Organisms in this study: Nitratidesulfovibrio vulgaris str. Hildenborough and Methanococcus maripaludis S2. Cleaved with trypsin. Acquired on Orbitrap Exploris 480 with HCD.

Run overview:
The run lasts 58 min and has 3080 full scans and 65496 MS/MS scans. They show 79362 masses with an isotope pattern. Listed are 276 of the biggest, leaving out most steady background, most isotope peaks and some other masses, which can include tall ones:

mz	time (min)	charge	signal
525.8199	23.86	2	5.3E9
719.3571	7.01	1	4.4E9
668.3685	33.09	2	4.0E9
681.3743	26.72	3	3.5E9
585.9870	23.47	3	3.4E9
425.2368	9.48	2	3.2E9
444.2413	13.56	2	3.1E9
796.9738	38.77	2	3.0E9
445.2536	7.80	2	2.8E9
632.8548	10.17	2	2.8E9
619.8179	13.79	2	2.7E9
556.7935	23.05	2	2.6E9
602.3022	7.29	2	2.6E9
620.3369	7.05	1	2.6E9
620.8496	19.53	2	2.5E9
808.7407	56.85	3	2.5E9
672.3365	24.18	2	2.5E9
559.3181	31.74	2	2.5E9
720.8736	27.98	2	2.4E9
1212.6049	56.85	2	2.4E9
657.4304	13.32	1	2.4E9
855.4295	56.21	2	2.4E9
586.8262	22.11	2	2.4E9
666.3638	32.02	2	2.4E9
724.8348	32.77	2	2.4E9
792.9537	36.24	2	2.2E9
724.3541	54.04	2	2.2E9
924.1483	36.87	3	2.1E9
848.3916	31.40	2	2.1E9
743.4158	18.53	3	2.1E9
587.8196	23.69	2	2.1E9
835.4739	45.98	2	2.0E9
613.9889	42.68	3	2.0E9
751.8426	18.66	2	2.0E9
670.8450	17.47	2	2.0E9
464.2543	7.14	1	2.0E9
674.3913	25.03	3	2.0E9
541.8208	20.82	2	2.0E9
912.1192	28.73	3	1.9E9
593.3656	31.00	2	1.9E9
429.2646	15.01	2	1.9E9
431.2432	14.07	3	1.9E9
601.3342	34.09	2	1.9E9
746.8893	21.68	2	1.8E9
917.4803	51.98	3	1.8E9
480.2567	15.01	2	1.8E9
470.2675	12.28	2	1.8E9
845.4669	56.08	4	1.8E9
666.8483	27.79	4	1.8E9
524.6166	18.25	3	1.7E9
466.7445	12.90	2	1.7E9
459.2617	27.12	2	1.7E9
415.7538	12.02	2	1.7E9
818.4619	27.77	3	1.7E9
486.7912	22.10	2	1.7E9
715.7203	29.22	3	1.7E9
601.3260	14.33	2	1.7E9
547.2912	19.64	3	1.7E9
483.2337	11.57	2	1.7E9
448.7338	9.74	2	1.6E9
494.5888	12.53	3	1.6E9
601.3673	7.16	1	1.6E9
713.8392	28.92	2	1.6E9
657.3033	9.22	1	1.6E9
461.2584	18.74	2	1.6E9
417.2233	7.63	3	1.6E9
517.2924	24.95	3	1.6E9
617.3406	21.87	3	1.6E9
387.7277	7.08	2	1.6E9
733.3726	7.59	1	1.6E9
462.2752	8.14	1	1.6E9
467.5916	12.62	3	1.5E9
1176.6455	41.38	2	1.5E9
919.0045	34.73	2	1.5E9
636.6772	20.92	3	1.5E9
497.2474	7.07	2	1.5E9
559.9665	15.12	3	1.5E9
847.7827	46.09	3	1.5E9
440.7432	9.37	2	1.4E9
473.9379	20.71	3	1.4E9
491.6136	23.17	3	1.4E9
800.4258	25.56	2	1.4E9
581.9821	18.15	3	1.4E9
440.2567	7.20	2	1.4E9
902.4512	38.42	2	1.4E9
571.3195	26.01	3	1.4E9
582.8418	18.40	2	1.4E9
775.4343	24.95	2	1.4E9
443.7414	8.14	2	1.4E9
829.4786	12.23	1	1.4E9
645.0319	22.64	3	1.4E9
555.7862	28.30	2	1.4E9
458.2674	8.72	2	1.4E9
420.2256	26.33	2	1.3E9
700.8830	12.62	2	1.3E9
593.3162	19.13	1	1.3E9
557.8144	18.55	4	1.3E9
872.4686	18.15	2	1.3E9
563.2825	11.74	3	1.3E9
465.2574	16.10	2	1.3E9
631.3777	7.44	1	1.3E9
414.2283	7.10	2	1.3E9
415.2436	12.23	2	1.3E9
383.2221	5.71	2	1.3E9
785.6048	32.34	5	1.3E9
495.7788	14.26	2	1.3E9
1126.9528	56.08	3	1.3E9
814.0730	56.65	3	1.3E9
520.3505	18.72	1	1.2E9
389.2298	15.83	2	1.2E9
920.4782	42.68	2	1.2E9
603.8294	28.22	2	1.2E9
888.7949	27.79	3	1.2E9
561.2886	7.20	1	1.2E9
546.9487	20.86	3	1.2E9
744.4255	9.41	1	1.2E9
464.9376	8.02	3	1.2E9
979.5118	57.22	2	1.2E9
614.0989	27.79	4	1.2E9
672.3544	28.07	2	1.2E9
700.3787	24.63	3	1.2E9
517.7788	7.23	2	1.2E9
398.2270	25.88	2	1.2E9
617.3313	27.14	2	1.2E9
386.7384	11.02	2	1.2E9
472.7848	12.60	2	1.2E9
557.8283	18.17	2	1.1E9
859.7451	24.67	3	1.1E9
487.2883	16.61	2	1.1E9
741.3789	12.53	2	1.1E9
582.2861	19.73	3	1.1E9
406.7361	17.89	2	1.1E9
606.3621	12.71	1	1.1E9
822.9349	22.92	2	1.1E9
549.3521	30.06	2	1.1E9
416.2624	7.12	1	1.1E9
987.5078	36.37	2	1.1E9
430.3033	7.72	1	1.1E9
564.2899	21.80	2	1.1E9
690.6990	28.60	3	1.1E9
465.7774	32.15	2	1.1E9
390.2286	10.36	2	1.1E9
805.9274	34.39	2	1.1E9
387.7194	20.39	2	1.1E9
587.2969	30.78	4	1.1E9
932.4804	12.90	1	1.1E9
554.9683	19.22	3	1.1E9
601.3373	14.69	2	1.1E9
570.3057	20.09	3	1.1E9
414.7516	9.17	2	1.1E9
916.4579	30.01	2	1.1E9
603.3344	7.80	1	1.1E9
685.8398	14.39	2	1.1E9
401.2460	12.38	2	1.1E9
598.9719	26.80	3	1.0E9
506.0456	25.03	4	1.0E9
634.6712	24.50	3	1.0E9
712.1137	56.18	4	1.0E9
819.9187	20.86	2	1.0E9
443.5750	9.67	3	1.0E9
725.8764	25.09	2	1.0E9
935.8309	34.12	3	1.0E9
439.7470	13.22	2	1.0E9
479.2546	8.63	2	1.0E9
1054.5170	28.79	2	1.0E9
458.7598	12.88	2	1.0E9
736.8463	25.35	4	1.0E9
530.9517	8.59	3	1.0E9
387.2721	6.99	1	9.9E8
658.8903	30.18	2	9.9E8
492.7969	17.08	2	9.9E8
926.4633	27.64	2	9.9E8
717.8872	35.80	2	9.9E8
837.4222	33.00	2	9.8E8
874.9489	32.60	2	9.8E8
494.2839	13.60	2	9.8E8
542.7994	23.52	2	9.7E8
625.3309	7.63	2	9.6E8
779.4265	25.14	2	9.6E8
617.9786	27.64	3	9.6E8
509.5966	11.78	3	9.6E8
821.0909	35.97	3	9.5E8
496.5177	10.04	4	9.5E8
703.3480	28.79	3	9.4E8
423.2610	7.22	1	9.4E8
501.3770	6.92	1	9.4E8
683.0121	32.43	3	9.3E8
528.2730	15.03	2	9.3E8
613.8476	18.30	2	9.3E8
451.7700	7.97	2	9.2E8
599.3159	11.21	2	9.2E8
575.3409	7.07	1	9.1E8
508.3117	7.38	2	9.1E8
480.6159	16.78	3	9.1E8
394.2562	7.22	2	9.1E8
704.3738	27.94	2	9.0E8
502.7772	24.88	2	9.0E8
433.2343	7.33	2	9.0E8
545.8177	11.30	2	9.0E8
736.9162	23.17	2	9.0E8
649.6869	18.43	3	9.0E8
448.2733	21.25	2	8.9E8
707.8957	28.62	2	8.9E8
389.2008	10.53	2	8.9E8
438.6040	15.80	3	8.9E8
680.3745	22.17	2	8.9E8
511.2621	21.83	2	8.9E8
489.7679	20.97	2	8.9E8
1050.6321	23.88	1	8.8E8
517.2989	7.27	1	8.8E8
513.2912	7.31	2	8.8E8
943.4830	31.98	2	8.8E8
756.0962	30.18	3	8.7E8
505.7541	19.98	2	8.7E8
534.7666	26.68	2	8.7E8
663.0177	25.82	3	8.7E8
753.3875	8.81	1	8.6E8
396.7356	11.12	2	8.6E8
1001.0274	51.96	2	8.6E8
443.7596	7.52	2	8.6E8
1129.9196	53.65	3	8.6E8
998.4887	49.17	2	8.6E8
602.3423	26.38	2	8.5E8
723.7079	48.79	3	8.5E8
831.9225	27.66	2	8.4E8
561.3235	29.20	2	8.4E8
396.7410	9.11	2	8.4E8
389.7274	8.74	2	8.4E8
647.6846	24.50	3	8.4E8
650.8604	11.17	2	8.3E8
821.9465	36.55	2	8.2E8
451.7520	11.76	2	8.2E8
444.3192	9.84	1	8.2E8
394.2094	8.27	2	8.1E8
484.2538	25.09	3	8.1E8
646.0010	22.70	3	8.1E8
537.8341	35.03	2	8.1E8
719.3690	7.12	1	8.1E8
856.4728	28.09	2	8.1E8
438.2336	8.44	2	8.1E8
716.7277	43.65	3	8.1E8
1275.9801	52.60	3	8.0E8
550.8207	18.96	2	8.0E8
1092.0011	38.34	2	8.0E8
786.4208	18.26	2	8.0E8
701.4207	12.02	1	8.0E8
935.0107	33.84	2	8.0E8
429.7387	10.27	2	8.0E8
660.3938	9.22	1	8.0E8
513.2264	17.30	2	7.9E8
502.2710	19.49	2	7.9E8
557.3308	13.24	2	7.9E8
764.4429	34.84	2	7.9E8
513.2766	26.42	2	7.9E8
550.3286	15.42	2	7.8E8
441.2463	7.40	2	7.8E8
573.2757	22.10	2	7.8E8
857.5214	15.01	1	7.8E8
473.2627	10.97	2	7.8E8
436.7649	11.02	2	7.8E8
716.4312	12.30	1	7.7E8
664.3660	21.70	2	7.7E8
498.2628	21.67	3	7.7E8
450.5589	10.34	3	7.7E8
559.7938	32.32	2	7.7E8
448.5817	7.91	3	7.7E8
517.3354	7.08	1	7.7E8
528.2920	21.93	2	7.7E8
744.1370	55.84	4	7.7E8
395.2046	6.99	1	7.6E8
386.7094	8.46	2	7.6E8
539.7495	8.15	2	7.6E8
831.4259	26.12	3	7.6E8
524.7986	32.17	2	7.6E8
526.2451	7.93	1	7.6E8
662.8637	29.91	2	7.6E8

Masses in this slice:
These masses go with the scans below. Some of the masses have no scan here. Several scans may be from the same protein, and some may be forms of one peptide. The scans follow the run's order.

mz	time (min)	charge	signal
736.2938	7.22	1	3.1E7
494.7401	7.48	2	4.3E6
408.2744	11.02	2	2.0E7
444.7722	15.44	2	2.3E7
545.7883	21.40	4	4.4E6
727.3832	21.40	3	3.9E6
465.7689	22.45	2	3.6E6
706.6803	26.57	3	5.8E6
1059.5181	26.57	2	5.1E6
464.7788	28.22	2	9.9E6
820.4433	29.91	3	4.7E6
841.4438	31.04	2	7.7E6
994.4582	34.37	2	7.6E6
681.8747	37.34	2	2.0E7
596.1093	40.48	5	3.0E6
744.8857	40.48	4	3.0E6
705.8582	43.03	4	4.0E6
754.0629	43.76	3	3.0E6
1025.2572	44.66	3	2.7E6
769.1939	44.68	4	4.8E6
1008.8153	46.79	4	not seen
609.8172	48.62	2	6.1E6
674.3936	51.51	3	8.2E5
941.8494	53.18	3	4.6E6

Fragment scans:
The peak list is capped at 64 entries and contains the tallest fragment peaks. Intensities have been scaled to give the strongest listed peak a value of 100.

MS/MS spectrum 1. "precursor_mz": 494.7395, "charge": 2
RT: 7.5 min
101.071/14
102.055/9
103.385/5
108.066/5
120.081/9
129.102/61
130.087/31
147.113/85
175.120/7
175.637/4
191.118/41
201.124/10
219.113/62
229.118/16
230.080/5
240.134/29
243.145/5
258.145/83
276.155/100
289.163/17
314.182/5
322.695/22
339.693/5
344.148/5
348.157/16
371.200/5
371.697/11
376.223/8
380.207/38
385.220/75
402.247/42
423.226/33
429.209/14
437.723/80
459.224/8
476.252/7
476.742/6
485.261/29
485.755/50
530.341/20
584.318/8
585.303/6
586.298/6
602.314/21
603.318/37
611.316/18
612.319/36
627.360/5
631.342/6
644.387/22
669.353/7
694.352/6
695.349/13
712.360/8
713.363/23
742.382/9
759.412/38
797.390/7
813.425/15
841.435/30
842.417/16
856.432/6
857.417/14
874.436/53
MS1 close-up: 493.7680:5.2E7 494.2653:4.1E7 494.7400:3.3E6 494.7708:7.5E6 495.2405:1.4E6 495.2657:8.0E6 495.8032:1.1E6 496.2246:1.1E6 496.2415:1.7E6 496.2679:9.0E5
Annotated peaks: none
First choice: unassigned
Several fragments fit a peptide of similar m/z: IDDNKINR (2+, m/z 494.26): 175.120 [y1+], 229.118 [b2+], 289.163 [y2+], 344.148 [b3+], 402.247 [y3+], 530.341 [y4+], 644.387 [y5+], 759.412 [y6+], 874.436 [y7+]

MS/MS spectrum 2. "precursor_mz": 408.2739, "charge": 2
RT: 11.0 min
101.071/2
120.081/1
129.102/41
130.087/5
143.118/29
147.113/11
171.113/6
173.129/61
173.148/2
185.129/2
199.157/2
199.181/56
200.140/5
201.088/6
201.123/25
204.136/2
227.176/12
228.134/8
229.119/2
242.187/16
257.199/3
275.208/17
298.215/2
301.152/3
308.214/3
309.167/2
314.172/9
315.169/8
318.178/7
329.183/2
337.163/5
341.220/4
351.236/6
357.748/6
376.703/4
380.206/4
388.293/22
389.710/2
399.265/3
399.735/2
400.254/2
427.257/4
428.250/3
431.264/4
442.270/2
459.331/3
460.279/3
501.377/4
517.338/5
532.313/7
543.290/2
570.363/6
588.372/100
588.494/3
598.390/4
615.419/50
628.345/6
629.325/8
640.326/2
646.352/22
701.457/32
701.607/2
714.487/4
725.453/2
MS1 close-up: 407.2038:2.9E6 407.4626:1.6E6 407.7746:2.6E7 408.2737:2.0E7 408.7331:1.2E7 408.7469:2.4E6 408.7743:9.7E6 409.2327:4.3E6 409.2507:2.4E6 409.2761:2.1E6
Annotated peaks: 147.113 [y1+ +K], 275.208 [y2+ +K], 388.293 [y3+ +L], 501.377 [y4+ +I], 615.419 [y5+ +N], 308.214 [y5++], 714.487 [y6+ +V], 357.748 [y6++], 201.123 [b2+ +TV], 315.169 [b3+ +N], 428.250 [b4+ +I], 129.102 [y1-H2O+], 130.087 [y1-NH3+], 257.199 [y2-H2O+], 598.390 [y5-NH3+], 173.129 [a2+], 400.254 [a4+], 399.265 [prec-H2O++], 341.220 [internal NIL]
First choice: TVNILKK (prob. 0.50) or TVNLLKK (prob. 0.50)
Protein: Uncharacterized protein (MMP0175, Q6M0U3)

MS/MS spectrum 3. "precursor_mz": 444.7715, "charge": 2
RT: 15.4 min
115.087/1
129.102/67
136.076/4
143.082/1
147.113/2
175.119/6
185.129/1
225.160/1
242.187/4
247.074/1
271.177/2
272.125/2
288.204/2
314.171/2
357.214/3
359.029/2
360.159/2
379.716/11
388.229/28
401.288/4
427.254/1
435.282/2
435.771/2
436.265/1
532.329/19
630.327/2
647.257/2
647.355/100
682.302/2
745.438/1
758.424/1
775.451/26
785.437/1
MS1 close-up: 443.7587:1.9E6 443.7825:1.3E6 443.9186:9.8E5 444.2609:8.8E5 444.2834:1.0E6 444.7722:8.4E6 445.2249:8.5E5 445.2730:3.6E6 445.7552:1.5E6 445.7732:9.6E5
Annotated peaks: 175.119 [y1+ +R], 288.204 [y2+ +I], 401.288 [y3+ +I], 532.329 [y4+ +M], 647.355 [y5+ +D], 775.451 [y6+ +K], 388.229 [y6++], 242.187 [b2+ +IK], 357.214 [b3+ +D], 271.177 [y2-NH3+], 630.327 [y5-NH3+], 758.424 [y6-NH3+], 379.716 [y6-NH3++], 225.160 [b2-NH3+], 435.771 [prec-H2O++], 247.074 [internal DM], 360.159 [internal DMI]
First choice: IKDMIIR (prob. 0.99)
Protein: AMP-binding enzyme family protein (DVU_3065, Q726P1, Nitratidesulfovibrio vulgaris)

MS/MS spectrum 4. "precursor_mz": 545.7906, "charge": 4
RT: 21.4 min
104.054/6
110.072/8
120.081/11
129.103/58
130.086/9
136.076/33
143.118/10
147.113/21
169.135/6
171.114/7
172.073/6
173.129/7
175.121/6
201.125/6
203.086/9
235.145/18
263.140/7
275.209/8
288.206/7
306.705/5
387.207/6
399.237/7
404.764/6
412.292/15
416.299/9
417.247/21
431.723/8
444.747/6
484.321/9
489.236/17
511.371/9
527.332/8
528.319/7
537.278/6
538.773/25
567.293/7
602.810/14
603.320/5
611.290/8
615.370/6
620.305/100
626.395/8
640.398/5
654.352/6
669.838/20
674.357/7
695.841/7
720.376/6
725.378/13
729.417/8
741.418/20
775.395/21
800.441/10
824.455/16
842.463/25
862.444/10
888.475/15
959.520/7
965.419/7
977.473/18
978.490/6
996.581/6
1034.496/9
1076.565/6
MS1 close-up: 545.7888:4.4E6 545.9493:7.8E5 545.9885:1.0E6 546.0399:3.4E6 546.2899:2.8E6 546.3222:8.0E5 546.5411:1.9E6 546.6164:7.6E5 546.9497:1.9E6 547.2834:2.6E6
Annotated peaks: 147.113 [y1+ +K], 275.209 [y2+ +K], 654.352 [y5+ +ESY], 725.378 [y6+ +A], 862.444 [y7+ +H], 431.723 [y7++], 977.473 [y8+ +D], 489.236 [y8++], 538.773 [y9++ +V], 620.305 [y10++ +Y], 669.838 [y11++ +V], 412.292 [b4+], 626.395 [b6+ +VD], 741.418 [b7+ +D], 842.463 [b8+ +T], 129.103 [y1-H2O+], 130.086 [y1-NH3+], 611.290 [y10-H2O++], 824.455 [b8-H2O+], 143.118 [internal IG-CO], 171.114 [internal IG], 173.129 [internal TV-CO], 201.125 [internal TV], 235.145 [internal VY-CO], 263.140 [internal VY], 110.072 [imm. H], 136.076 [imm. Y]
First choice: KIGIVDDTVYVDHAESYKK (prob. 0.99)
Protein: Similar to amino acid ABC transporter substrate-binding protein (MMP0712, Q6LZB7)

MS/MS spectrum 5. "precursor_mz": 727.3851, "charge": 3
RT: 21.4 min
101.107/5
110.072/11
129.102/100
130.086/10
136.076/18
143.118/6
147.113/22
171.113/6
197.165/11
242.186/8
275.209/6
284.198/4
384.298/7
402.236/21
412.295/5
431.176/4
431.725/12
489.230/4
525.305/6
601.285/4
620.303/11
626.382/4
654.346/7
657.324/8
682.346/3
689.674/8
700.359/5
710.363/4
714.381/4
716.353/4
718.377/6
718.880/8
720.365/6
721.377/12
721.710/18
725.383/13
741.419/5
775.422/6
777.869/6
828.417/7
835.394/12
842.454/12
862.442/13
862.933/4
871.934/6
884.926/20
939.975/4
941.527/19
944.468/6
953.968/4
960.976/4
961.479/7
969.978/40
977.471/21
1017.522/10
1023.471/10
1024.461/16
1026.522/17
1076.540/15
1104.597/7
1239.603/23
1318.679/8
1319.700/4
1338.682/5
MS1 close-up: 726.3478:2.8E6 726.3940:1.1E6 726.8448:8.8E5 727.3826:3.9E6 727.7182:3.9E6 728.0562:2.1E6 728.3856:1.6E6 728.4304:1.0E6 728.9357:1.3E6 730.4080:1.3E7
The same neutral mass as scan 4, in a different charge state and at about the same time. The peaks in common include scan 4's y1+, y2+, y5+, y6+, y7+, y7++, y8+ and y10++.
Annotated peaks: 147.113 [y1+ +K], 275.209 [y2+ +K], 525.305 [y4+ +SY], 654.346 [y5+ +E], 725.383 [y6+ +A], 862.442 [y7+ +H], 431.725 [y7++], 977.471 [y8+ +D], 1076.540 [y9+ +V], 1239.603 [y10+ +Y], 620.303 [y10++], 1338.682 [y11+ +V], 720.365 [y12++ +T], 777.869 [y13++ +D], 835.394 [y14++ +D], 884.926 [y15++ +V], 969.978 [y17++ +GI], 1026.522 [y18++ +I], 242.186 [b2+ +KI], 412.295 [b4+ +GI], 626.382 [b6+ +VD], 741.419 [b7+ +D], 842.454 [b8+ +T], 941.527 [b9+ +V], 1104.597 [b10+ +Y], 1318.679 [b12+ +VD], 828.417 [b15++ +HAE], 871.934 [b16++ +S], 1017.522 [b18++ +YK], 129.102 [y1-H2O+], 130.086 [y1-NH3+], 960.976 [y17-H2O++], 862.933 [b16-H2O++], 944.468 [b17-H2O++], 101.107 [a1+], 384.298 [a4+], 721.377 [prec-H2O+++], 721.710 [prec-NH3+++], 143.118 [internal IG-CO], 171.113 [internal IG], 284.198 [internal IGI], 431.176 [internal VDDT], 110.072 [imm. H], 136.076 [imm. Y], 961.479 [y17-H2O++ isotope]
First choice: KIGIVDDTVYVDHAESYKK (prob. 0.99)
Protein: Similar to amino acid ABC transporter substrate-binding protein (MMP0712, Q6LZB7)

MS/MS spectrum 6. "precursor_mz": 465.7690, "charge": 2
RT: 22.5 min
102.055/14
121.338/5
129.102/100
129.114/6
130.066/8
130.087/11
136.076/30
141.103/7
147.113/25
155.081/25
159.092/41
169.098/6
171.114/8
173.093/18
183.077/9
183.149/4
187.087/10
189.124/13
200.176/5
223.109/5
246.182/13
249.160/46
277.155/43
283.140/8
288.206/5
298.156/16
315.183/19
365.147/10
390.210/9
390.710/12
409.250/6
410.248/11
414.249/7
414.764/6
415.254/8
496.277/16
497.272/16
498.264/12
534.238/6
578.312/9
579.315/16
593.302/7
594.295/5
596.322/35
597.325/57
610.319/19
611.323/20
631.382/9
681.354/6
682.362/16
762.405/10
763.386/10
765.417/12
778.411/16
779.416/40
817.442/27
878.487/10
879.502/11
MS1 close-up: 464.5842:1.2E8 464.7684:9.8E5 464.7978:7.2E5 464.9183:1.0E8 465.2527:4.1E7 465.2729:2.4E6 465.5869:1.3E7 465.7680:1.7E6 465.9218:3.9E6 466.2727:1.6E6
Annotated peaks: none
First choice: not identified

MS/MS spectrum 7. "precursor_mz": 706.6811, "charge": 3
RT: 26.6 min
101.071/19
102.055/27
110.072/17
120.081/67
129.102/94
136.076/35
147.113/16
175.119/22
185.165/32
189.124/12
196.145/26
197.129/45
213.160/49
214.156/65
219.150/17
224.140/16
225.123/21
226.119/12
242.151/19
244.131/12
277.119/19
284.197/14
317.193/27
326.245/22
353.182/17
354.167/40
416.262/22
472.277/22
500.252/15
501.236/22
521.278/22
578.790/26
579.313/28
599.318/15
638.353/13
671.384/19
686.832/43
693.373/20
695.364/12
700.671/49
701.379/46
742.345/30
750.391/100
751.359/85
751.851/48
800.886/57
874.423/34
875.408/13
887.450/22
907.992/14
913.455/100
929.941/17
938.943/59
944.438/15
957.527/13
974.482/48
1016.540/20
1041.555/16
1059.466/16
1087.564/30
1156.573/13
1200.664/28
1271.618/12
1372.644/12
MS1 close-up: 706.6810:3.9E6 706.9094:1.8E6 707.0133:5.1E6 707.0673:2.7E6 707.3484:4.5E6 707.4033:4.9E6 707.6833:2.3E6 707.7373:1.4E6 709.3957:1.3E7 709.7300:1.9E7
Annotated peaks: 175.119 [y1+ +R], 317.193 [y3+ +AA], 416.262 [y4+ +V], 693.373 [y6+ +NY], 750.391 [y7+ +G], 913.455 [y8+ +Y], 1041.555 [y9+ +K], 521.278 [y9++], 1156.573 [y10+ +D], 578.790 [y10++], 1271.618 [y11+ +D], 1372.644 [y12+ +T], 686.832 [y12++], 751.359 [y13++ +E], 800.886 [y14++ +V], 874.423 [y15++ +F], 938.943 [y16++ +E], 242.151 [b2+ +QI], 742.345 [y13-H2O++], 929.941 [y16-H2O++], 224.140 [b2-H2O+], 225.123 [b2-NH3+], 353.182 [b3-H2O+], 354.167 [b3-NH3+], 500.252 [b4-H2O+], 501.236 [b4-NH3+], 599.318 [b5-H2O+], 944.438 [b8-H2O+], 1059.466 [b9-H2O+], 101.071 [a1+], 214.156 [a2+], 700.671 [prec-H2O+++], 244.131 [internal DK], 277.119 [internal EF], 102.055 [imm. E], 120.081 [imm. F], 136.076 [imm. Y]
First choice: QIEFVETDDKYGNYVAAR (prob. 0.99)
Protein: Similar to amino acid ABC transporter substrate-binding protein (MMP0712, Q6LZB7)

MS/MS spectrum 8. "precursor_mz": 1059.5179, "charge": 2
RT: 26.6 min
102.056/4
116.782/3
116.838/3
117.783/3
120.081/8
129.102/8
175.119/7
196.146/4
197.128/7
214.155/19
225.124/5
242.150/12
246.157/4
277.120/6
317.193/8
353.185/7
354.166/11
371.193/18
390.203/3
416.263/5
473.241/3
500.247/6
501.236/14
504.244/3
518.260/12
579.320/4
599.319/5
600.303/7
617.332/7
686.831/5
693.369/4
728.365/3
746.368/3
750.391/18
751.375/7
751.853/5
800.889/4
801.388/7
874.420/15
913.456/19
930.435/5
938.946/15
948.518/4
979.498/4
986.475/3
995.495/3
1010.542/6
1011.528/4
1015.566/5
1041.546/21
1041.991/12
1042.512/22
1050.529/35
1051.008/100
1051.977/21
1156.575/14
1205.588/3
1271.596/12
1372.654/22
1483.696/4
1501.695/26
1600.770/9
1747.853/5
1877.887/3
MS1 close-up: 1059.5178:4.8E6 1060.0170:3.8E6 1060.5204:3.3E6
The same neutral mass as scan 7, in a different charge state and at about the same time. Recurring here: scan 7's y9+, y10+, y11+, y12+, y12++, y14++, y15++ and y16++.
Annotated peaks: 175.119 [y1+ +R], 246.157 [y2+ +A], 317.193 [y3+ +A], 416.263 [y4+ +V], 579.320 [y5+ +Y], 693.369 [y6+ +N], 750.391 [y7+ +G], 913.456 [y8+ +Y], 1041.546 [y9+ +K], 1156.575 [y10+ +D], 1271.596 [y11+ +D], 1372.654 [y12+ +T], 686.831 [y12++], 1501.695 [y13+ +E], 1600.770 [y14+ +V], 800.889 [y14++], 1747.853 [y15+ +F], 874.420 [y15++], 938.946 [y16++ +E], 995.495 [y17++ +I], 242.150 [b2+ +QI], 371.193 [b3+ +E], 518.260 [b4+ +F], 617.332 [b5+ +V], 746.368 [b6+ +E], 1205.588 [b10+], 1483.696 [y13-H2O+], 930.435 [y16-NH3++], 986.475 [y17-H2O++], 225.124 [b2-NH3+], 353.185 [b3-H2O+], 354.166 [b3-NH3+], 500.247 [b4-H2O+], 501.236 [b4-NH3+], 599.319 [b5-H2O+], 600.303 [b5-NH3+], 728.365 [b6-H2O+], 214.155 [a2+], 1051.008 [prec-NH3++], 277.120 [internal EF], 390.203 [internal IEF], 102.056 [imm. E], 120.081 [imm. F], 801.388 [y14++ isotope]
First choice: QIEFVETDDKYGNYVAAR (prob. 0.99)
Protein: Similar to amino acid ABC transporter substrate-binding protein (MMP0712, Q6LZB7)

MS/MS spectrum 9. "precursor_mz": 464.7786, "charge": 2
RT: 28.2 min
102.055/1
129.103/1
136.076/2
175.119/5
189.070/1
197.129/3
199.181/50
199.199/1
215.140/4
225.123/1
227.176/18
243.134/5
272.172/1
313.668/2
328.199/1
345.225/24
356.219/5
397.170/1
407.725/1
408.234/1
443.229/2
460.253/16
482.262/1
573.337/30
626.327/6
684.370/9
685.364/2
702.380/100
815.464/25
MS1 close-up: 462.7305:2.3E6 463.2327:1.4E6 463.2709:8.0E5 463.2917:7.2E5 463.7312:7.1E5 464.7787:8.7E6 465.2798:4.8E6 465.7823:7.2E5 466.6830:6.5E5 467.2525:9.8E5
Annotated peaks: 175.119 [y1+ +R], 345.225 [y3+ +GI], 460.253 [y4+ +D], 573.337 [y5+ +I], 702.380 [y6+ +E], 815.464 [y7+ +L], 408.234 [y7++], 227.176 [b2+ +LL], 356.219 [b3+ +E], 328.199 [y3-NH3+], 443.229 [y4-NH3+], 684.370 [y6-H2O+], 199.181 [a2+], 215.140 [internal LE-CO], 225.123 [internal LE-H2O], 243.134 [internal LE], 102.055 [imm. E]
First choice: LLEIDGIR (prob. 0.99)
Protein: Vanadium nitrogenase-associated related protein N (MMP0428, Q6M043)

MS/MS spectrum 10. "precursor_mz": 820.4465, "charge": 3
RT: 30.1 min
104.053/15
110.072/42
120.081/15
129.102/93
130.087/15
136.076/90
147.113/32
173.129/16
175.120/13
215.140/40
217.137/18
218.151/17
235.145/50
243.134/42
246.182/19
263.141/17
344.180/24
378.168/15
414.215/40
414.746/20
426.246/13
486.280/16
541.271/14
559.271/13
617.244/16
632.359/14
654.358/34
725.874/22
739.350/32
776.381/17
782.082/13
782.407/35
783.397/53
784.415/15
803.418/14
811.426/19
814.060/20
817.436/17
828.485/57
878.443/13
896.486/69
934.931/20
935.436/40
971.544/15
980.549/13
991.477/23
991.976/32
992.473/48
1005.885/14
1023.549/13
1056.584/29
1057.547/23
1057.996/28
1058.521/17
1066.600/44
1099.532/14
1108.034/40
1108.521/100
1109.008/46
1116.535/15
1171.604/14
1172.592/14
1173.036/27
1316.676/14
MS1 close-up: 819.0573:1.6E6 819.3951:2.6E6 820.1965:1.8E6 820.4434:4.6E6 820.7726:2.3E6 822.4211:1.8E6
Annotated peaks: 147.113 [y1+ +K], 218.151 [y2+ +A], 426.246 [y4+ +AH], 541.271 [y5+ +D], 654.358 [y6+ +L], 783.397 [y7+ +E], 896.486 [y8+ +I], 1066.600 [y10+ +GI], 1316.676 [y12+ +SY], 1023.549 [y18++], 414.215 [b3+ +LYH], 980.549 [b8+], 725.874 [b12++], 782.407 [b13++ +I], 129.102 [y1-H2O+], 130.087 [y1-NH3+], 110.072 [imm. H], 136.076 [imm. Y]
First choice: LYHPIKEVYSYGIIELDAHAK (prob. 0.90)
Protein: Vanadium nitrogenase-associated related protein N (MMP0428, Q6M043)

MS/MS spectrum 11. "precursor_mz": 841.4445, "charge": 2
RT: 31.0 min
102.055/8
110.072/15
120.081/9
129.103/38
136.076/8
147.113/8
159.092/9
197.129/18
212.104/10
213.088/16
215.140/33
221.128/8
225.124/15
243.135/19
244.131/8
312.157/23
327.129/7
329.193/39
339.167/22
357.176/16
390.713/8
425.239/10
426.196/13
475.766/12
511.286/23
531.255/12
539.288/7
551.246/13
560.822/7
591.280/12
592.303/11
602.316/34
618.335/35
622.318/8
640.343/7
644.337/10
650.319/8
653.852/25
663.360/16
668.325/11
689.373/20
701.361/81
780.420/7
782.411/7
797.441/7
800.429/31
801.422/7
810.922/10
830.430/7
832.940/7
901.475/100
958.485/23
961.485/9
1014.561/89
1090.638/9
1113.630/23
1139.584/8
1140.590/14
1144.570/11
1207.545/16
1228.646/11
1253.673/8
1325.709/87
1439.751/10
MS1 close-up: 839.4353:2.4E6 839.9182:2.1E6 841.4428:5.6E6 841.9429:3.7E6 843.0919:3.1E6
Annotated peaks: 329.193 [y3+ +GPR], 531.255 [y5+ +SD], 644.337 [y6+ +I], 701.361 [y7+ +G], 800.429 [y8+ +V], 901.475 [y9+ +T], 1014.561 [y10+ +I], 1113.630 [y11+ +V], 1228.646 [y12+ +D], 1325.709 [y13+ +P], 663.360 [y13++], 1439.751 [y14+ +N], 243.135 [b2+ +EI], 357.176 [b3+ +N], 668.325 [b6+ +PDV], 782.411 [y8-H2O+], 225.124 [b2-H2O+], 339.167 [b3-H2O+], 551.246 [b5-H2O+], 650.319 [b6-H2O+], 102.055 [a1+], 215.140 [a2+], 212.104 [internal NP], 213.088 [internal PD], 312.157 [internal PDV], 327.129 [internal NPD], 425.239 [internal PDVI], 426.196 [internal NPDV]
First choice: EINPDVITVGISDGPR (prob. 0.99)
Protein: Vanadium nitrogenase-associated related protein N (MMP0428, Q6M043)

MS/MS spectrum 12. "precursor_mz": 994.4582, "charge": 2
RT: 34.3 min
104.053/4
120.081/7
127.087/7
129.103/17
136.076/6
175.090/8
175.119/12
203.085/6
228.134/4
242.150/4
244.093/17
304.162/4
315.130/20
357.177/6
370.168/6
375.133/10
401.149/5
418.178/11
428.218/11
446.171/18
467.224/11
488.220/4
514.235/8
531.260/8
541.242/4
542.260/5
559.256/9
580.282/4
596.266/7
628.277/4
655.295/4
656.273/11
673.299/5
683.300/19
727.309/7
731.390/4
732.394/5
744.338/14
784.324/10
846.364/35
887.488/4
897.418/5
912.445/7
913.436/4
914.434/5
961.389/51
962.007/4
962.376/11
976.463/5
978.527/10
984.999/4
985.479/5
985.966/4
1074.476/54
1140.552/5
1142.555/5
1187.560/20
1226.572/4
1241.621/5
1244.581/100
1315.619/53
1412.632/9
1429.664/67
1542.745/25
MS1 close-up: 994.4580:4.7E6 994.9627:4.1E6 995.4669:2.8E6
Annotated peaks: 175.119 [y1+ +R], 304.162 [y2+ +E], 467.224 [y3+ +Y], 596.266 [y4+ +E], 683.300 [y5+ +S], 846.364 [y6+ +Y], 961.389 [y7+ +D], 1074.476 [y8+ +I], 1187.560 [y9+ +L], 1244.581 [y10+ +G], 1315.619 [y11+ +A], 1429.664 [y12+ +N], 1542.745 [y13+ +L], 203.085 [b2+ +AM], 375.133 [b4+ +DG], 446.171 [b5+ +A], 559.256 [b6+ +L], 673.299 [b7+ +N], 744.338 [b8+ +A], 914.434 [b10+ +GL], 1142.555 [b12+ +ID], 1226.572 [y10-H2O+], 1412.632 [y12-NH3+], 541.242 [b6-H2O+], 656.273 [b7-NH3+], 727.309 [b8-NH3+], 784.324 [b9-NH3+], 897.418 [b10-NH3+], 175.090 [a2+], 418.178 [a5+], 531.260 [a6+], 228.134 [internal LN], 242.150 [internal GAL], 244.093 [internal DGA], 357.177 [internal DGAL], 104.053 [imm. M], 136.076 [imm. Y]
First choice: AMDGALNAGLIDYSEYER (prob. 0.99)
Protein: Vanadium nitrogenase-associated related protein N (MMP0428, Q6M043)

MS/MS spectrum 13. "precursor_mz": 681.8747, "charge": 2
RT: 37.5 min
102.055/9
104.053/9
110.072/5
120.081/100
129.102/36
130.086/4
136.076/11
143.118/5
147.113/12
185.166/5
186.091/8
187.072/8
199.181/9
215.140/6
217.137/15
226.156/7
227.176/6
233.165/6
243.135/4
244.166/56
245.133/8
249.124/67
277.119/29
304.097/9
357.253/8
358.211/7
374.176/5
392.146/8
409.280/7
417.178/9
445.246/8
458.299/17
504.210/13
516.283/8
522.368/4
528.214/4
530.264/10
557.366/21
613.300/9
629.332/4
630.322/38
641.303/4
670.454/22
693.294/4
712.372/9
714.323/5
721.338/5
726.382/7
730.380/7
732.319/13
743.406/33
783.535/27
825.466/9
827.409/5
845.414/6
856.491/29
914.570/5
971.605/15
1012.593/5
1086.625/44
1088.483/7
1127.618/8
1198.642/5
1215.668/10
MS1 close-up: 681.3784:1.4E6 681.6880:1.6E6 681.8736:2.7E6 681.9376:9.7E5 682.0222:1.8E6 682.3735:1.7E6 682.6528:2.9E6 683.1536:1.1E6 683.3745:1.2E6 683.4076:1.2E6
Annotated peaks: none
First choice: no confident match
Several fragments fit a peptide of similar m/z: MLETAGEIADGVLINASNPK (3+, m/z 681.69): 147.113 [y1+], 244.166 [y2+], 245.133 [b2+], 358.211 [y3+], 374.176 [b3+], 630.322 [y6+], 732.319 [b7+], 743.406 [y7+], 856.491 [y8+], 1198.642 [y12+]

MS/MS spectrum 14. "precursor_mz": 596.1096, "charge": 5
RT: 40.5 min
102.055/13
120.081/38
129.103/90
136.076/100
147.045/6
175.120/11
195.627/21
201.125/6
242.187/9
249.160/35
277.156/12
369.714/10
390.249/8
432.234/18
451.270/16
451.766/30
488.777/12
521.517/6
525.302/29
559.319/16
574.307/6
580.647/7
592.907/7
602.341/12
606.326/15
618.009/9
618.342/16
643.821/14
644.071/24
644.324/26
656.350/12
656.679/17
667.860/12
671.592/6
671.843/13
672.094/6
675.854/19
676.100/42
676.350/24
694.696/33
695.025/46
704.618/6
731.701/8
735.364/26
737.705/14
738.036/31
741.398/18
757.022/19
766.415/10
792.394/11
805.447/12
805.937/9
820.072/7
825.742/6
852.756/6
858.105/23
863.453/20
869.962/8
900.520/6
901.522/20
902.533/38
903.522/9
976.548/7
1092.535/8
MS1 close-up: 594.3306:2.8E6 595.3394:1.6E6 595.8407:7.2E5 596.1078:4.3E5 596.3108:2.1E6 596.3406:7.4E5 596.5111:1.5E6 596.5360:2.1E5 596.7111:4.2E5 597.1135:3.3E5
Annotated peaks: 175.120 [y1+ +R], 390.249 [y3+ +SK], 195.627 [y3++], 606.326 [y5+ +TD], 735.364 [y6+ +E], 863.453 [y7+ +K], 432.234 [y7++], 976.548 [y8+ +L], 488.777 [y8++], 602.341 [y10++ +NI], 667.860 [y11++ +M], 741.398 [y12++ +F], 805.447 [y13++ +K], 869.962 [y14++ +E], 618.009 [y15+++ +L], 656.350 [y16+++ +D], 694.696 [y17+++ +D], 737.705 [y18+++ +E], 825.742 [y20+++ +TY], 858.105 [y21+++ +P], 277.156 [b2+ +YL], 766.415 [b6+], 249.160 [a2+], 242.187 [internal LK], 102.055 [imm. E], 120.081 [imm. F], 136.076 [imm. Y], 618.342 [y15+++ isotope], 695.025 [y17+++ isotope], 738.036 [y18+++ isotope]
First choice: YLKPTYEDDLEKFMNILKETDSKR (prob. 0.99)
Protein: Vanadium nitrogenase-associated related protein N (MMP0428, Q6M043)

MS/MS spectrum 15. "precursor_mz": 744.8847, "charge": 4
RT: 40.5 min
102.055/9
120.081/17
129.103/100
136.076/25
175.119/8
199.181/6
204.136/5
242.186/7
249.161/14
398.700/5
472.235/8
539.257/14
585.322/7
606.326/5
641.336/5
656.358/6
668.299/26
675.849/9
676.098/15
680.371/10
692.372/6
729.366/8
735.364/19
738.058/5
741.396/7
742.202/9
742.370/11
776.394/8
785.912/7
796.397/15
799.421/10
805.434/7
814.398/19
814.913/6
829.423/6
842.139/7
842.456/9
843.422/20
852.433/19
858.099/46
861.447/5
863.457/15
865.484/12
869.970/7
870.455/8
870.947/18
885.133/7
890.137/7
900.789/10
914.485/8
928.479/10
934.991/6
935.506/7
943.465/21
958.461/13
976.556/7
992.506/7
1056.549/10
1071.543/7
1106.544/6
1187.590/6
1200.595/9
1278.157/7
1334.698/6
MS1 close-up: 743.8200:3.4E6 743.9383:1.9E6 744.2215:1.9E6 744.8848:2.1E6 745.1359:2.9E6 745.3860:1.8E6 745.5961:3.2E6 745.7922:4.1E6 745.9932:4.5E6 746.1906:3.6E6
The same neutral mass as scan 14, at another charge and at about the same time. The peaks in common include scan 14's y6+, y7+, y8+, y12++, y13++, y14++, y16+++ and y21+++.
Annotated peaks: 175.119 [y1+ +R], 606.326 [y5+], 735.364 [y6+ +E], 863.457 [y7+ +K], 976.556 [y8+ +L], 1334.698 [y11+ +MNI], 741.396 [y12++ +F], 805.434 [y13++ +K], 869.970 [y14++ +E], 656.358 [y16+++ +DL], 1187.590 [y19++ +YED], 858.099 [y21+++ +PT], 900.789 [y22+++ +K], 675.849 [y22++++], 861.447 [y14-NH3++], 249.161 [a2+], 102.055 [imm. E], 120.081 [imm. F], 136.076 [imm. Y], 676.098 [y22++++ isotope]
First choice: YLKPTYEDDLEKFMNILKETDSKR (prob. 0.99)
Protein: Vanadium nitrogenase-associated related protein N (MMP0428, Q6M043)

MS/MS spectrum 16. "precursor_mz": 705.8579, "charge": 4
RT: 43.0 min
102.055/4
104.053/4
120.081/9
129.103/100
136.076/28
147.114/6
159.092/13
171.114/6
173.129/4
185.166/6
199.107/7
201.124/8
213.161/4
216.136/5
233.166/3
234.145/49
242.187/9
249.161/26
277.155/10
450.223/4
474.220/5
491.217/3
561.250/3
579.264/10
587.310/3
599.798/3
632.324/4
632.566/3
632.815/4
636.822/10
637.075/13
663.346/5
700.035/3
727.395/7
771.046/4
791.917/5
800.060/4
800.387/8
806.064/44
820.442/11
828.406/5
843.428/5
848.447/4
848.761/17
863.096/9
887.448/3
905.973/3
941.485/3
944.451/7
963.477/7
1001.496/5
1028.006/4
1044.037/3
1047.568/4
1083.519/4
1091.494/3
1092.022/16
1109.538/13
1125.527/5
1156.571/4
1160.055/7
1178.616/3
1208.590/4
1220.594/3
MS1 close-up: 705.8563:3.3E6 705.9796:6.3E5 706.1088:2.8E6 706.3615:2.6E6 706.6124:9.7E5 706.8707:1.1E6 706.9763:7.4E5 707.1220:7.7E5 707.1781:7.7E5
Against scan 15, this peptide measures about 156.11 Da lighter. Shifted by that mass, divided by the ion's charge: that scan's y5+ to 450.223 (y4+ here), y6+ to 579.264 (y5+ here), y8+ to 820.442 (y7+ here), y11+ to 1178.616 (y10+ here), y12++ to 663.346 (y11++ here).
Annotated peaks: 147.114 [y1+ +K], 234.145 [y2+ +S], 450.223 [y4+ +TD], 579.264 [y5+ +E], 820.442 [y7+ +LK], 1047.568 [y9+ +NI], 1178.616 [y10+ +M], 663.346 [y11++ +F], 727.395 [y12++ +K], 791.917 [y13++ +E], 848.447 [y14++ +L], 905.973 [y15++ +D], 963.477 [y16++ +D], 1028.006 [y17++ +E], 1109.538 [y18++ +Y], 1160.055 [y19++ +T], 1208.590 [y20++ +P], 806.064 [y20+++], 848.761 [y21+++ +K], 636.822 [y21++++], 277.155 [b2+ +YL], 1125.527 [b9+], 944.451 [b15++], 863.096 [b21+++], 129.103 [y1-H2O+], 216.136 [y2-H2O+], 561.250 [y5-H2O+], 1220.594 [b10-H2O+], 249.161 [a2+], 171.114 [internal PT-CO], 199.107 [internal PT], 242.187 [internal LK], 474.220 [internal KETD], 491.217 [internal PTYE], 102.055 [imm. E], 104.053 [imm. M], 120.081 [imm. F], 136.076 [imm. Y], 637.075 [y21++++ isotope]
First choice: YLKPTYEDDLEKFMNILKETDSK (prob. 0.99)
Protein: Vanadium nitrogenase-associated related protein N (MMP0428, Q6M043)

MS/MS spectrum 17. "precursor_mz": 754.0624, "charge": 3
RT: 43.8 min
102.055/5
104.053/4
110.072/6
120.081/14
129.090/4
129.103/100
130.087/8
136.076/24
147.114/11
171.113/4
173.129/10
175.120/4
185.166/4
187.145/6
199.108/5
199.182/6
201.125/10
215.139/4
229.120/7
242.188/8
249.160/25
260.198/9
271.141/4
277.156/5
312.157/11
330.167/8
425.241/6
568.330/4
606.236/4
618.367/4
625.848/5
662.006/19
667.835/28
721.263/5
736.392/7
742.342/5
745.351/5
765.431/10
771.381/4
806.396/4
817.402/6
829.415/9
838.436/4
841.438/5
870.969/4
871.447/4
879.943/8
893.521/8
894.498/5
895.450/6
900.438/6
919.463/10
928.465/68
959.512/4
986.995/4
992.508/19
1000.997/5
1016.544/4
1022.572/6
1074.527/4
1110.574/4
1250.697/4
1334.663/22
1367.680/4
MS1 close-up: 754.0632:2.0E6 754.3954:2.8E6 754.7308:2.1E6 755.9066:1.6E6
Relative to scan 16, the neutral mass is about 560.24 Da lighter. Recurring here: that scan's b2+ and y1+. Shifted by that mass, divided by the ion's charge: that scan's y7+ to 260.198 (y2+ here), y10+ to 618.367 (y5+ here), y14++ to 568.330 (y9++ here), y15++ to 625.848 (y10++ here), y18++ to 829.415 (y13++ here).
Annotated peaks: 147.114 [y1+ +K], 260.198 [y2+ +L], 187.145 [y3++ +I], 618.367 [y5+ +MN], 765.431 [y6+ +F], 893.521 [y7+ +K], 1022.572 [y8+ +E], 568.330 [y9++ +L], 1250.697 [y10+ +D], 625.848 [y10++], 829.415 [y13++ +YED], 879.943 [y14++ +T], 928.465 [y15++ +P], 992.508 [y16++ +K], 277.156 [b2+ +YL], 895.450 [b7+], 1000.997 [b16++], 129.103 [y1-H2O+], 130.087 [y1-NH3+], 242.188 [y2-H2O+], 919.463 [y15-H2O++], 249.160 [a2+], 171.113 [internal PT-CO], 199.108 [internal PT], 201.125 [internal DL-CO], 229.120 [internal DL], 102.055 [imm. E], 104.053 [imm. M], 120.081 [imm. F], 136.076 [imm. Y]
First choice: YLKPTYEDDLEKFMNILK (prob. 0.99)
Protein: Vanadium nitrogenase-associated related protein N (MMP0428, Q6M043)

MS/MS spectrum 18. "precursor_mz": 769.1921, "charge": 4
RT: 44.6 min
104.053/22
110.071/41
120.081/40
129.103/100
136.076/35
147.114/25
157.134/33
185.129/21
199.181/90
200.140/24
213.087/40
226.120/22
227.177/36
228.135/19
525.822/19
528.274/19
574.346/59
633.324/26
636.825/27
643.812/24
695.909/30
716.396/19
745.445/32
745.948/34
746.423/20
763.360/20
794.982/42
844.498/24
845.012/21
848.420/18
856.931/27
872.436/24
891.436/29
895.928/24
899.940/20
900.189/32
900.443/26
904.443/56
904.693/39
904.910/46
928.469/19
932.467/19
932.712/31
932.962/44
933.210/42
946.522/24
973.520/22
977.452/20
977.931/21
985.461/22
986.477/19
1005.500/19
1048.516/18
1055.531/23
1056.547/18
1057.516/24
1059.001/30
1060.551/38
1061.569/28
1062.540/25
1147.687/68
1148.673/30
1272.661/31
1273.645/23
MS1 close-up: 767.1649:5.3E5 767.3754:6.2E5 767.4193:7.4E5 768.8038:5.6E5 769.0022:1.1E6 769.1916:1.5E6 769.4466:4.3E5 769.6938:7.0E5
Annotated peaks: 147.114 [y1+ +K], 525.822 [y9++], 1147.687 [y10+ +P], 574.346 [y10++], 695.909 [y13++ +SGV], 745.445 [y14++ +V], 794.982 [y15++ +V], 844.498 [y16++ +V], 185.129 [b2+ +AL], 946.522 [b8+], 1060.551 [b9+ +N], 1272.661 [b11+ +PD], 636.825 [b11++], 129.103 [y1-H2O+], 157.134 [a2+], 110.071 [imm. H], 136.076 [imm. Y], 745.948 [y14++ isotope]
First choice: ALDYLKEINPDIVVVSGVPHALLIENLK at M+1 (prob. 0.85) or ALDYLKEIN(+0.98)PDIVVVSGVPHALLIENLK (prob. 0.05)
Protein: Vanadium nitrogenase-associated related protein N (MMP0428, Q6M043)

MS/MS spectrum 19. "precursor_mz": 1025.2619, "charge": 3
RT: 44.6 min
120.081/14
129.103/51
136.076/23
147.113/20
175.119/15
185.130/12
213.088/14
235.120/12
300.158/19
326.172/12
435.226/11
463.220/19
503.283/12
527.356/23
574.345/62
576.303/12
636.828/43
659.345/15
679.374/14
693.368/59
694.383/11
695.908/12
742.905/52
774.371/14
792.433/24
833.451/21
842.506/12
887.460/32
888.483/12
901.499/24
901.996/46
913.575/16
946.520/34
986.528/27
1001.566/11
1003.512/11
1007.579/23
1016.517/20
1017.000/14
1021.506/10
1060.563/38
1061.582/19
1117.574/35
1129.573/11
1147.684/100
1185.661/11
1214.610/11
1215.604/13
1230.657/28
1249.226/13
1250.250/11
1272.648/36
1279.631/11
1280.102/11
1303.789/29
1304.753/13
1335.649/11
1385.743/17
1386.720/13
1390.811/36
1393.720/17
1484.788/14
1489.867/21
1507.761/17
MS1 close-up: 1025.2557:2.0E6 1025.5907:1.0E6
Annotated peaks: 147.113 [y1+ +K], 503.283 [y4+ +ENL], 913.575 [y8+], 1147.684 [y10+ +PH], 574.345 [y10++], 1303.789 [y12+ +GV], 1390.811 [y13+ +S], 695.908 [y13++], 1489.867 [y14+ +V], 1249.226 [y23++], 185.130 [b2+ +AL], 300.158 [b3+ +D], 463.220 [b4+ +Y], 576.303 [b5+ +L], 833.451 [b7+ +KE], 946.520 [b8+ +I], 1060.563 [b9+ +N], 1272.648 [b11+ +PD], 636.828 [b11++], 1385.743 [b12+ +I], 693.368 [b12++], 1484.788 [b13+ +V], 742.905 [b13++], 792.433 [b14++ +V], 129.103 [y1-H2O+], 435.226 [a4+], 213.088 [internal PD], 235.120 [internal PH], 326.172 [internal PDI], 136.076 [imm. Y]
First choice: ALDYLKEINPDIVVVSGVPHALLIENLK at M+1 (prob. 0.99)
Protein: Vanadium nitrogenase-associated related protein N (MMP0428, Q6M043)

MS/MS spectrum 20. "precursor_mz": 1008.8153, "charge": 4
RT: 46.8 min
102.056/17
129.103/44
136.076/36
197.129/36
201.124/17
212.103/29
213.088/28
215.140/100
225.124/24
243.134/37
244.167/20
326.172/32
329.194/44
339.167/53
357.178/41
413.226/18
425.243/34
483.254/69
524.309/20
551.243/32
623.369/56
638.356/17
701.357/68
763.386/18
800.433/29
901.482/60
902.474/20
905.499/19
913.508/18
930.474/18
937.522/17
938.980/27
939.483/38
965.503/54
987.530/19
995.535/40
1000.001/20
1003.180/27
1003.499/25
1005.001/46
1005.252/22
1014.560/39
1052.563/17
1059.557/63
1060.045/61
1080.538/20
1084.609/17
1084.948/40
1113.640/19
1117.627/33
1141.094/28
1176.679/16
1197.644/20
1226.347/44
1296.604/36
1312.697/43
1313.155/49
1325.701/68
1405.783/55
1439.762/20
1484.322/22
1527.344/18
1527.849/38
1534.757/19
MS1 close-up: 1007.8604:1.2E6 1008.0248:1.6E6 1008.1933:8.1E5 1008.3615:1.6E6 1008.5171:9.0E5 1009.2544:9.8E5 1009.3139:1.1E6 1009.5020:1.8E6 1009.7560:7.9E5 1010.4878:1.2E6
Against scan 11, this peptide measures about 2350.36 Da heavier. The peaks in common include scan 11's y3+, y7+, y8+, y9+, y10+, y11+, y13+ and y14+.
Annotated peaks: 329.194 [y3+ +GPR], 701.357 [y7+], 800.433 [y8+ +V], 901.482 [y9+ +T], 1014.560 [y10+ +I], 1113.640 [y11+ +V], 1325.701 [y13+ +PD], 1439.762 [y14+ +N], 905.499 [y17++ +KEI], 1405.783 [y26++], 937.522 [y26+++], 1527.344 [y29++ +SGV], 1084.609 [y31+++ +VV], 1117.627 [y32+++ +V], 243.134 [b2+ +EI], 357.178 [b3+ +N], 225.124 [b2-H2O+], 339.167 [b3-H2O+], 551.243 [b5-H2O+], 763.386 [b7-H2O+], 102.056 [a1+], 215.140 [a2+], 326.172 [internal PDI], 425.243 [internal PDIV], 524.309 [internal PDIVV], 1084.948 [y31+++ isotope], 1527.849 [y29++ isotope]
First choice: EINPDIVVVSGVPHALLIENLKEINPDVITVGISDGPR (prob. 0.90)
Protein: Vanadium nitrogenase-associated related protein N (MMP0428, Q6M043)
Probably mixed in: NALHNEEQELIVRSATAIQYLDDISEDPNMPIHTR (4+, m/z 1009.00): 413.226 [y3+], 623.369 [y5+], 965.503 [y8+], 1296.604 [y11+]

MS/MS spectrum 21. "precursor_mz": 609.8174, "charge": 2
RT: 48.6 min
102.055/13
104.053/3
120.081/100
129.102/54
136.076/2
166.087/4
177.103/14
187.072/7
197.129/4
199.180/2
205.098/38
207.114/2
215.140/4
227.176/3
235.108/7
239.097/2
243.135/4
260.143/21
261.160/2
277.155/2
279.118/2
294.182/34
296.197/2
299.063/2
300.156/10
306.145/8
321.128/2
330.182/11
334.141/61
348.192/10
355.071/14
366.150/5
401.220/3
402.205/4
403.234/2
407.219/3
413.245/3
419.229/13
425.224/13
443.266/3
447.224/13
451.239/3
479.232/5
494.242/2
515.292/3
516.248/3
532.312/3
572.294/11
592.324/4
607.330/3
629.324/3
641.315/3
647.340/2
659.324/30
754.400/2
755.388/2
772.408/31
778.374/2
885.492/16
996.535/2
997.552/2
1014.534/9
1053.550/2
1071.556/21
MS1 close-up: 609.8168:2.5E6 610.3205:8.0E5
Annotated peaks: 166.087 [y1+ +F], 294.182 [y2+ +K], 425.224 [y3+ +M], 572.294 [y4+ +F], 659.324 [y5+ +S], 772.408 [y6+ +L], 885.492 [y7+ +I], 1014.534 [y8+ +E], 1071.556 [y9+ +G], 205.098 [b2+ +FG], 334.141 [b3+ +E], 447.224 [b4+ +I], 647.340 [b6+ +LS], 1053.550 [b9+ +FMK], 277.155 [y2-NH3+], 641.315 [y5-H2O+], 754.400 [y6-H2O+], 755.388 [y6-NH3+], 177.103 [a2+], 306.145 [a3+], 419.229 [a4+], 187.072 [internal GE], 199.180 [internal IL-CO], 207.114 [internal SF-CO], 215.140 [internal EI-CO], 227.176 [internal IL], 235.108 [internal SF], 243.135 [internal EI], 260.143 [internal MK], 279.118 [internal FM], 300.156 [internal GEI], 330.182 [internal LSF-H2O], 348.192 [internal LSF], 366.150 [internal SFM], 479.232 [internal LSFM], 494.242 [internal SFMK], 102.055 [imm. E], 104.053 [imm. M], 120.081 [imm. F]
First choice: FGEILSFMKF (prob. 0.99)
Protein: Vanadium nitrogenase-associated related protein N (MMP0428, Q6M043)

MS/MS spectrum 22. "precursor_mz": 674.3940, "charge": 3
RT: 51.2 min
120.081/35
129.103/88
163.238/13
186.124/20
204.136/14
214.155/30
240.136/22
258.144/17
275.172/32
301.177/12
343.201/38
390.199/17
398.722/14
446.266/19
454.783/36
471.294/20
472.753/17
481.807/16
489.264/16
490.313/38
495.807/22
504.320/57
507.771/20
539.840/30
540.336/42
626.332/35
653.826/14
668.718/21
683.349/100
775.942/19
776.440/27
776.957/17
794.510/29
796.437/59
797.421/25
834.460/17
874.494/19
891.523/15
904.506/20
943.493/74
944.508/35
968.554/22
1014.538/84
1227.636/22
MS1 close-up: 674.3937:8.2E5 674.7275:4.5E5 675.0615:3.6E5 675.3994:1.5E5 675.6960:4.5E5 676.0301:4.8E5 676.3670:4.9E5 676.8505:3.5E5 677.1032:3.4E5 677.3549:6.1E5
Annotated peaks: none
First choice: no reliable match

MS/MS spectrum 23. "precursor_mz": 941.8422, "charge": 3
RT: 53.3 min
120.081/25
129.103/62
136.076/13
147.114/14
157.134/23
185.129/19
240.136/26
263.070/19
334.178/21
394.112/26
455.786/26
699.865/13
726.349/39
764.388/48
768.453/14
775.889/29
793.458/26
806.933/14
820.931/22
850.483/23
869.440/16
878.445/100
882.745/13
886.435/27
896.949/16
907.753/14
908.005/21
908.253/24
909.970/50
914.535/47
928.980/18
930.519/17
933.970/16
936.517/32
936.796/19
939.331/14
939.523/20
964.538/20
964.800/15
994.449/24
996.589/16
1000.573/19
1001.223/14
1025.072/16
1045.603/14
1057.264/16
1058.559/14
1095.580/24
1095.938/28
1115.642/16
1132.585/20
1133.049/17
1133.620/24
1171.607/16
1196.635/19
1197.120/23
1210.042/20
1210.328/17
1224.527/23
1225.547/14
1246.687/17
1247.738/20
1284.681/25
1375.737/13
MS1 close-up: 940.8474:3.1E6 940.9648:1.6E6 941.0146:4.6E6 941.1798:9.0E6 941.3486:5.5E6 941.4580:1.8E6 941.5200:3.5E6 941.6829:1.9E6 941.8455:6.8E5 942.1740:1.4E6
Annotated peaks: none
First choice: not identified

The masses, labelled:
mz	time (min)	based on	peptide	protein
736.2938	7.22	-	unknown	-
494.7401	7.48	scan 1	unknown	-
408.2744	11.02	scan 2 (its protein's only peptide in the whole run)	TVNILKK (I or L uncertain)	Uncharacterized protein (Q6M0U3) (rests on one peptide)
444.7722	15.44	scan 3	IKDMIIR	AMP-binding enzyme family protein (Q726P1)
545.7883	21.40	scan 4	KIGIVDDTVYVDHAESYKK	Similar to amino acid ABC transporter substrate-binding protein (Q6LZB7)
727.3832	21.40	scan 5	KIGIVDDTVYVDHAESYKK	Similar to amino acid ABC transporter substrate-binding protein (Q6LZB7)
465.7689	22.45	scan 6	unknown	-
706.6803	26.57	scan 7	QIEFVETDDKYGNYVAAR	Similar to amino acid ABC transporter substrate-binding protein (Q6LZB7)
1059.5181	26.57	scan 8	QIEFVETDDKYGNYVAAR	Similar to amino acid ABC transporter substrate-binding protein (Q6LZB7)
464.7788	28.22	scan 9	LLEIDGIR	Vanadium nitrogenase-associated related protein N (Q6M043)
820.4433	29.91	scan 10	LYHPIKEVYSYGIIELDAHAK	Vanadium nitrogenase-associated related protein N (Q6M043)
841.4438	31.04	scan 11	EINPDVITVGISDGPR	Vanadium nitrogenase-associated related protein N (Q6M043)
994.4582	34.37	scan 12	AMDGALNAGLIDYSEYER	Vanadium nitrogenase-associated related protein N (Q6M043)
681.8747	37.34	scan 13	unknown	-
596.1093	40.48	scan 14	YLKPTYEDDLEKFMNILKETDSKR	Vanadium nitrogenase-associated related protein N (Q6M043)
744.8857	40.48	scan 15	YLKPTYEDDLEKFMNILKETDSKR	Vanadium nitrogenase-associated related protein N (Q6M043)
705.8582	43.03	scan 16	YLKPTYEDDLEKFMNILKETDSK	Vanadium nitrogenase-associated related protein N (Q6M043)
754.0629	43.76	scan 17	YLKPTYEDDLEKFMNILK	Vanadium nitrogenase-associated related protein N (Q6M043)
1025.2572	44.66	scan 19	ALDYLKEINPDIVVVSGVPHALLIENLK at M+1	Vanadium nitrogenase-associated related protein N (Q6M043)
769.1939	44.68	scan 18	ALDYLKEINPDIVVVSGVPHALLIENLK at M+1	Vanadium nitrogenase-associated related protein N (Q6M043)
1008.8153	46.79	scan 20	EINPDIVVVSGVPHALLIENLKEINPDVITVGISDGPR	Vanadium nitrogenase-associated related protein N (Q6M043)
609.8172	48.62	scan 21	FGEILSFMKF	Vanadium nitrogenase-associated related protein N (Q6M043)
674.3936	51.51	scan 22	unknown	-
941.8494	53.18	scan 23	unknown	-

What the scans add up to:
- Scans 4, 5, 7 and 8: 2 peptides of Similar to amino acid ABC transporter substrate-binding protein (MMP0712, Q6LZB7). These scans cover residues 68-85 and 136-154 of its 248 residues.
- Scans 9, 10, 11, 12, 14, 15, 16, 17, 18, 19, 20 and 21: 10 peptides of Vanadium nitrogenase-associated related protein N (MMP0428, Q6M043). These scans cover residues 40-47, 134-151, 173-196, 281-345 and 357-366 of its 366 residues.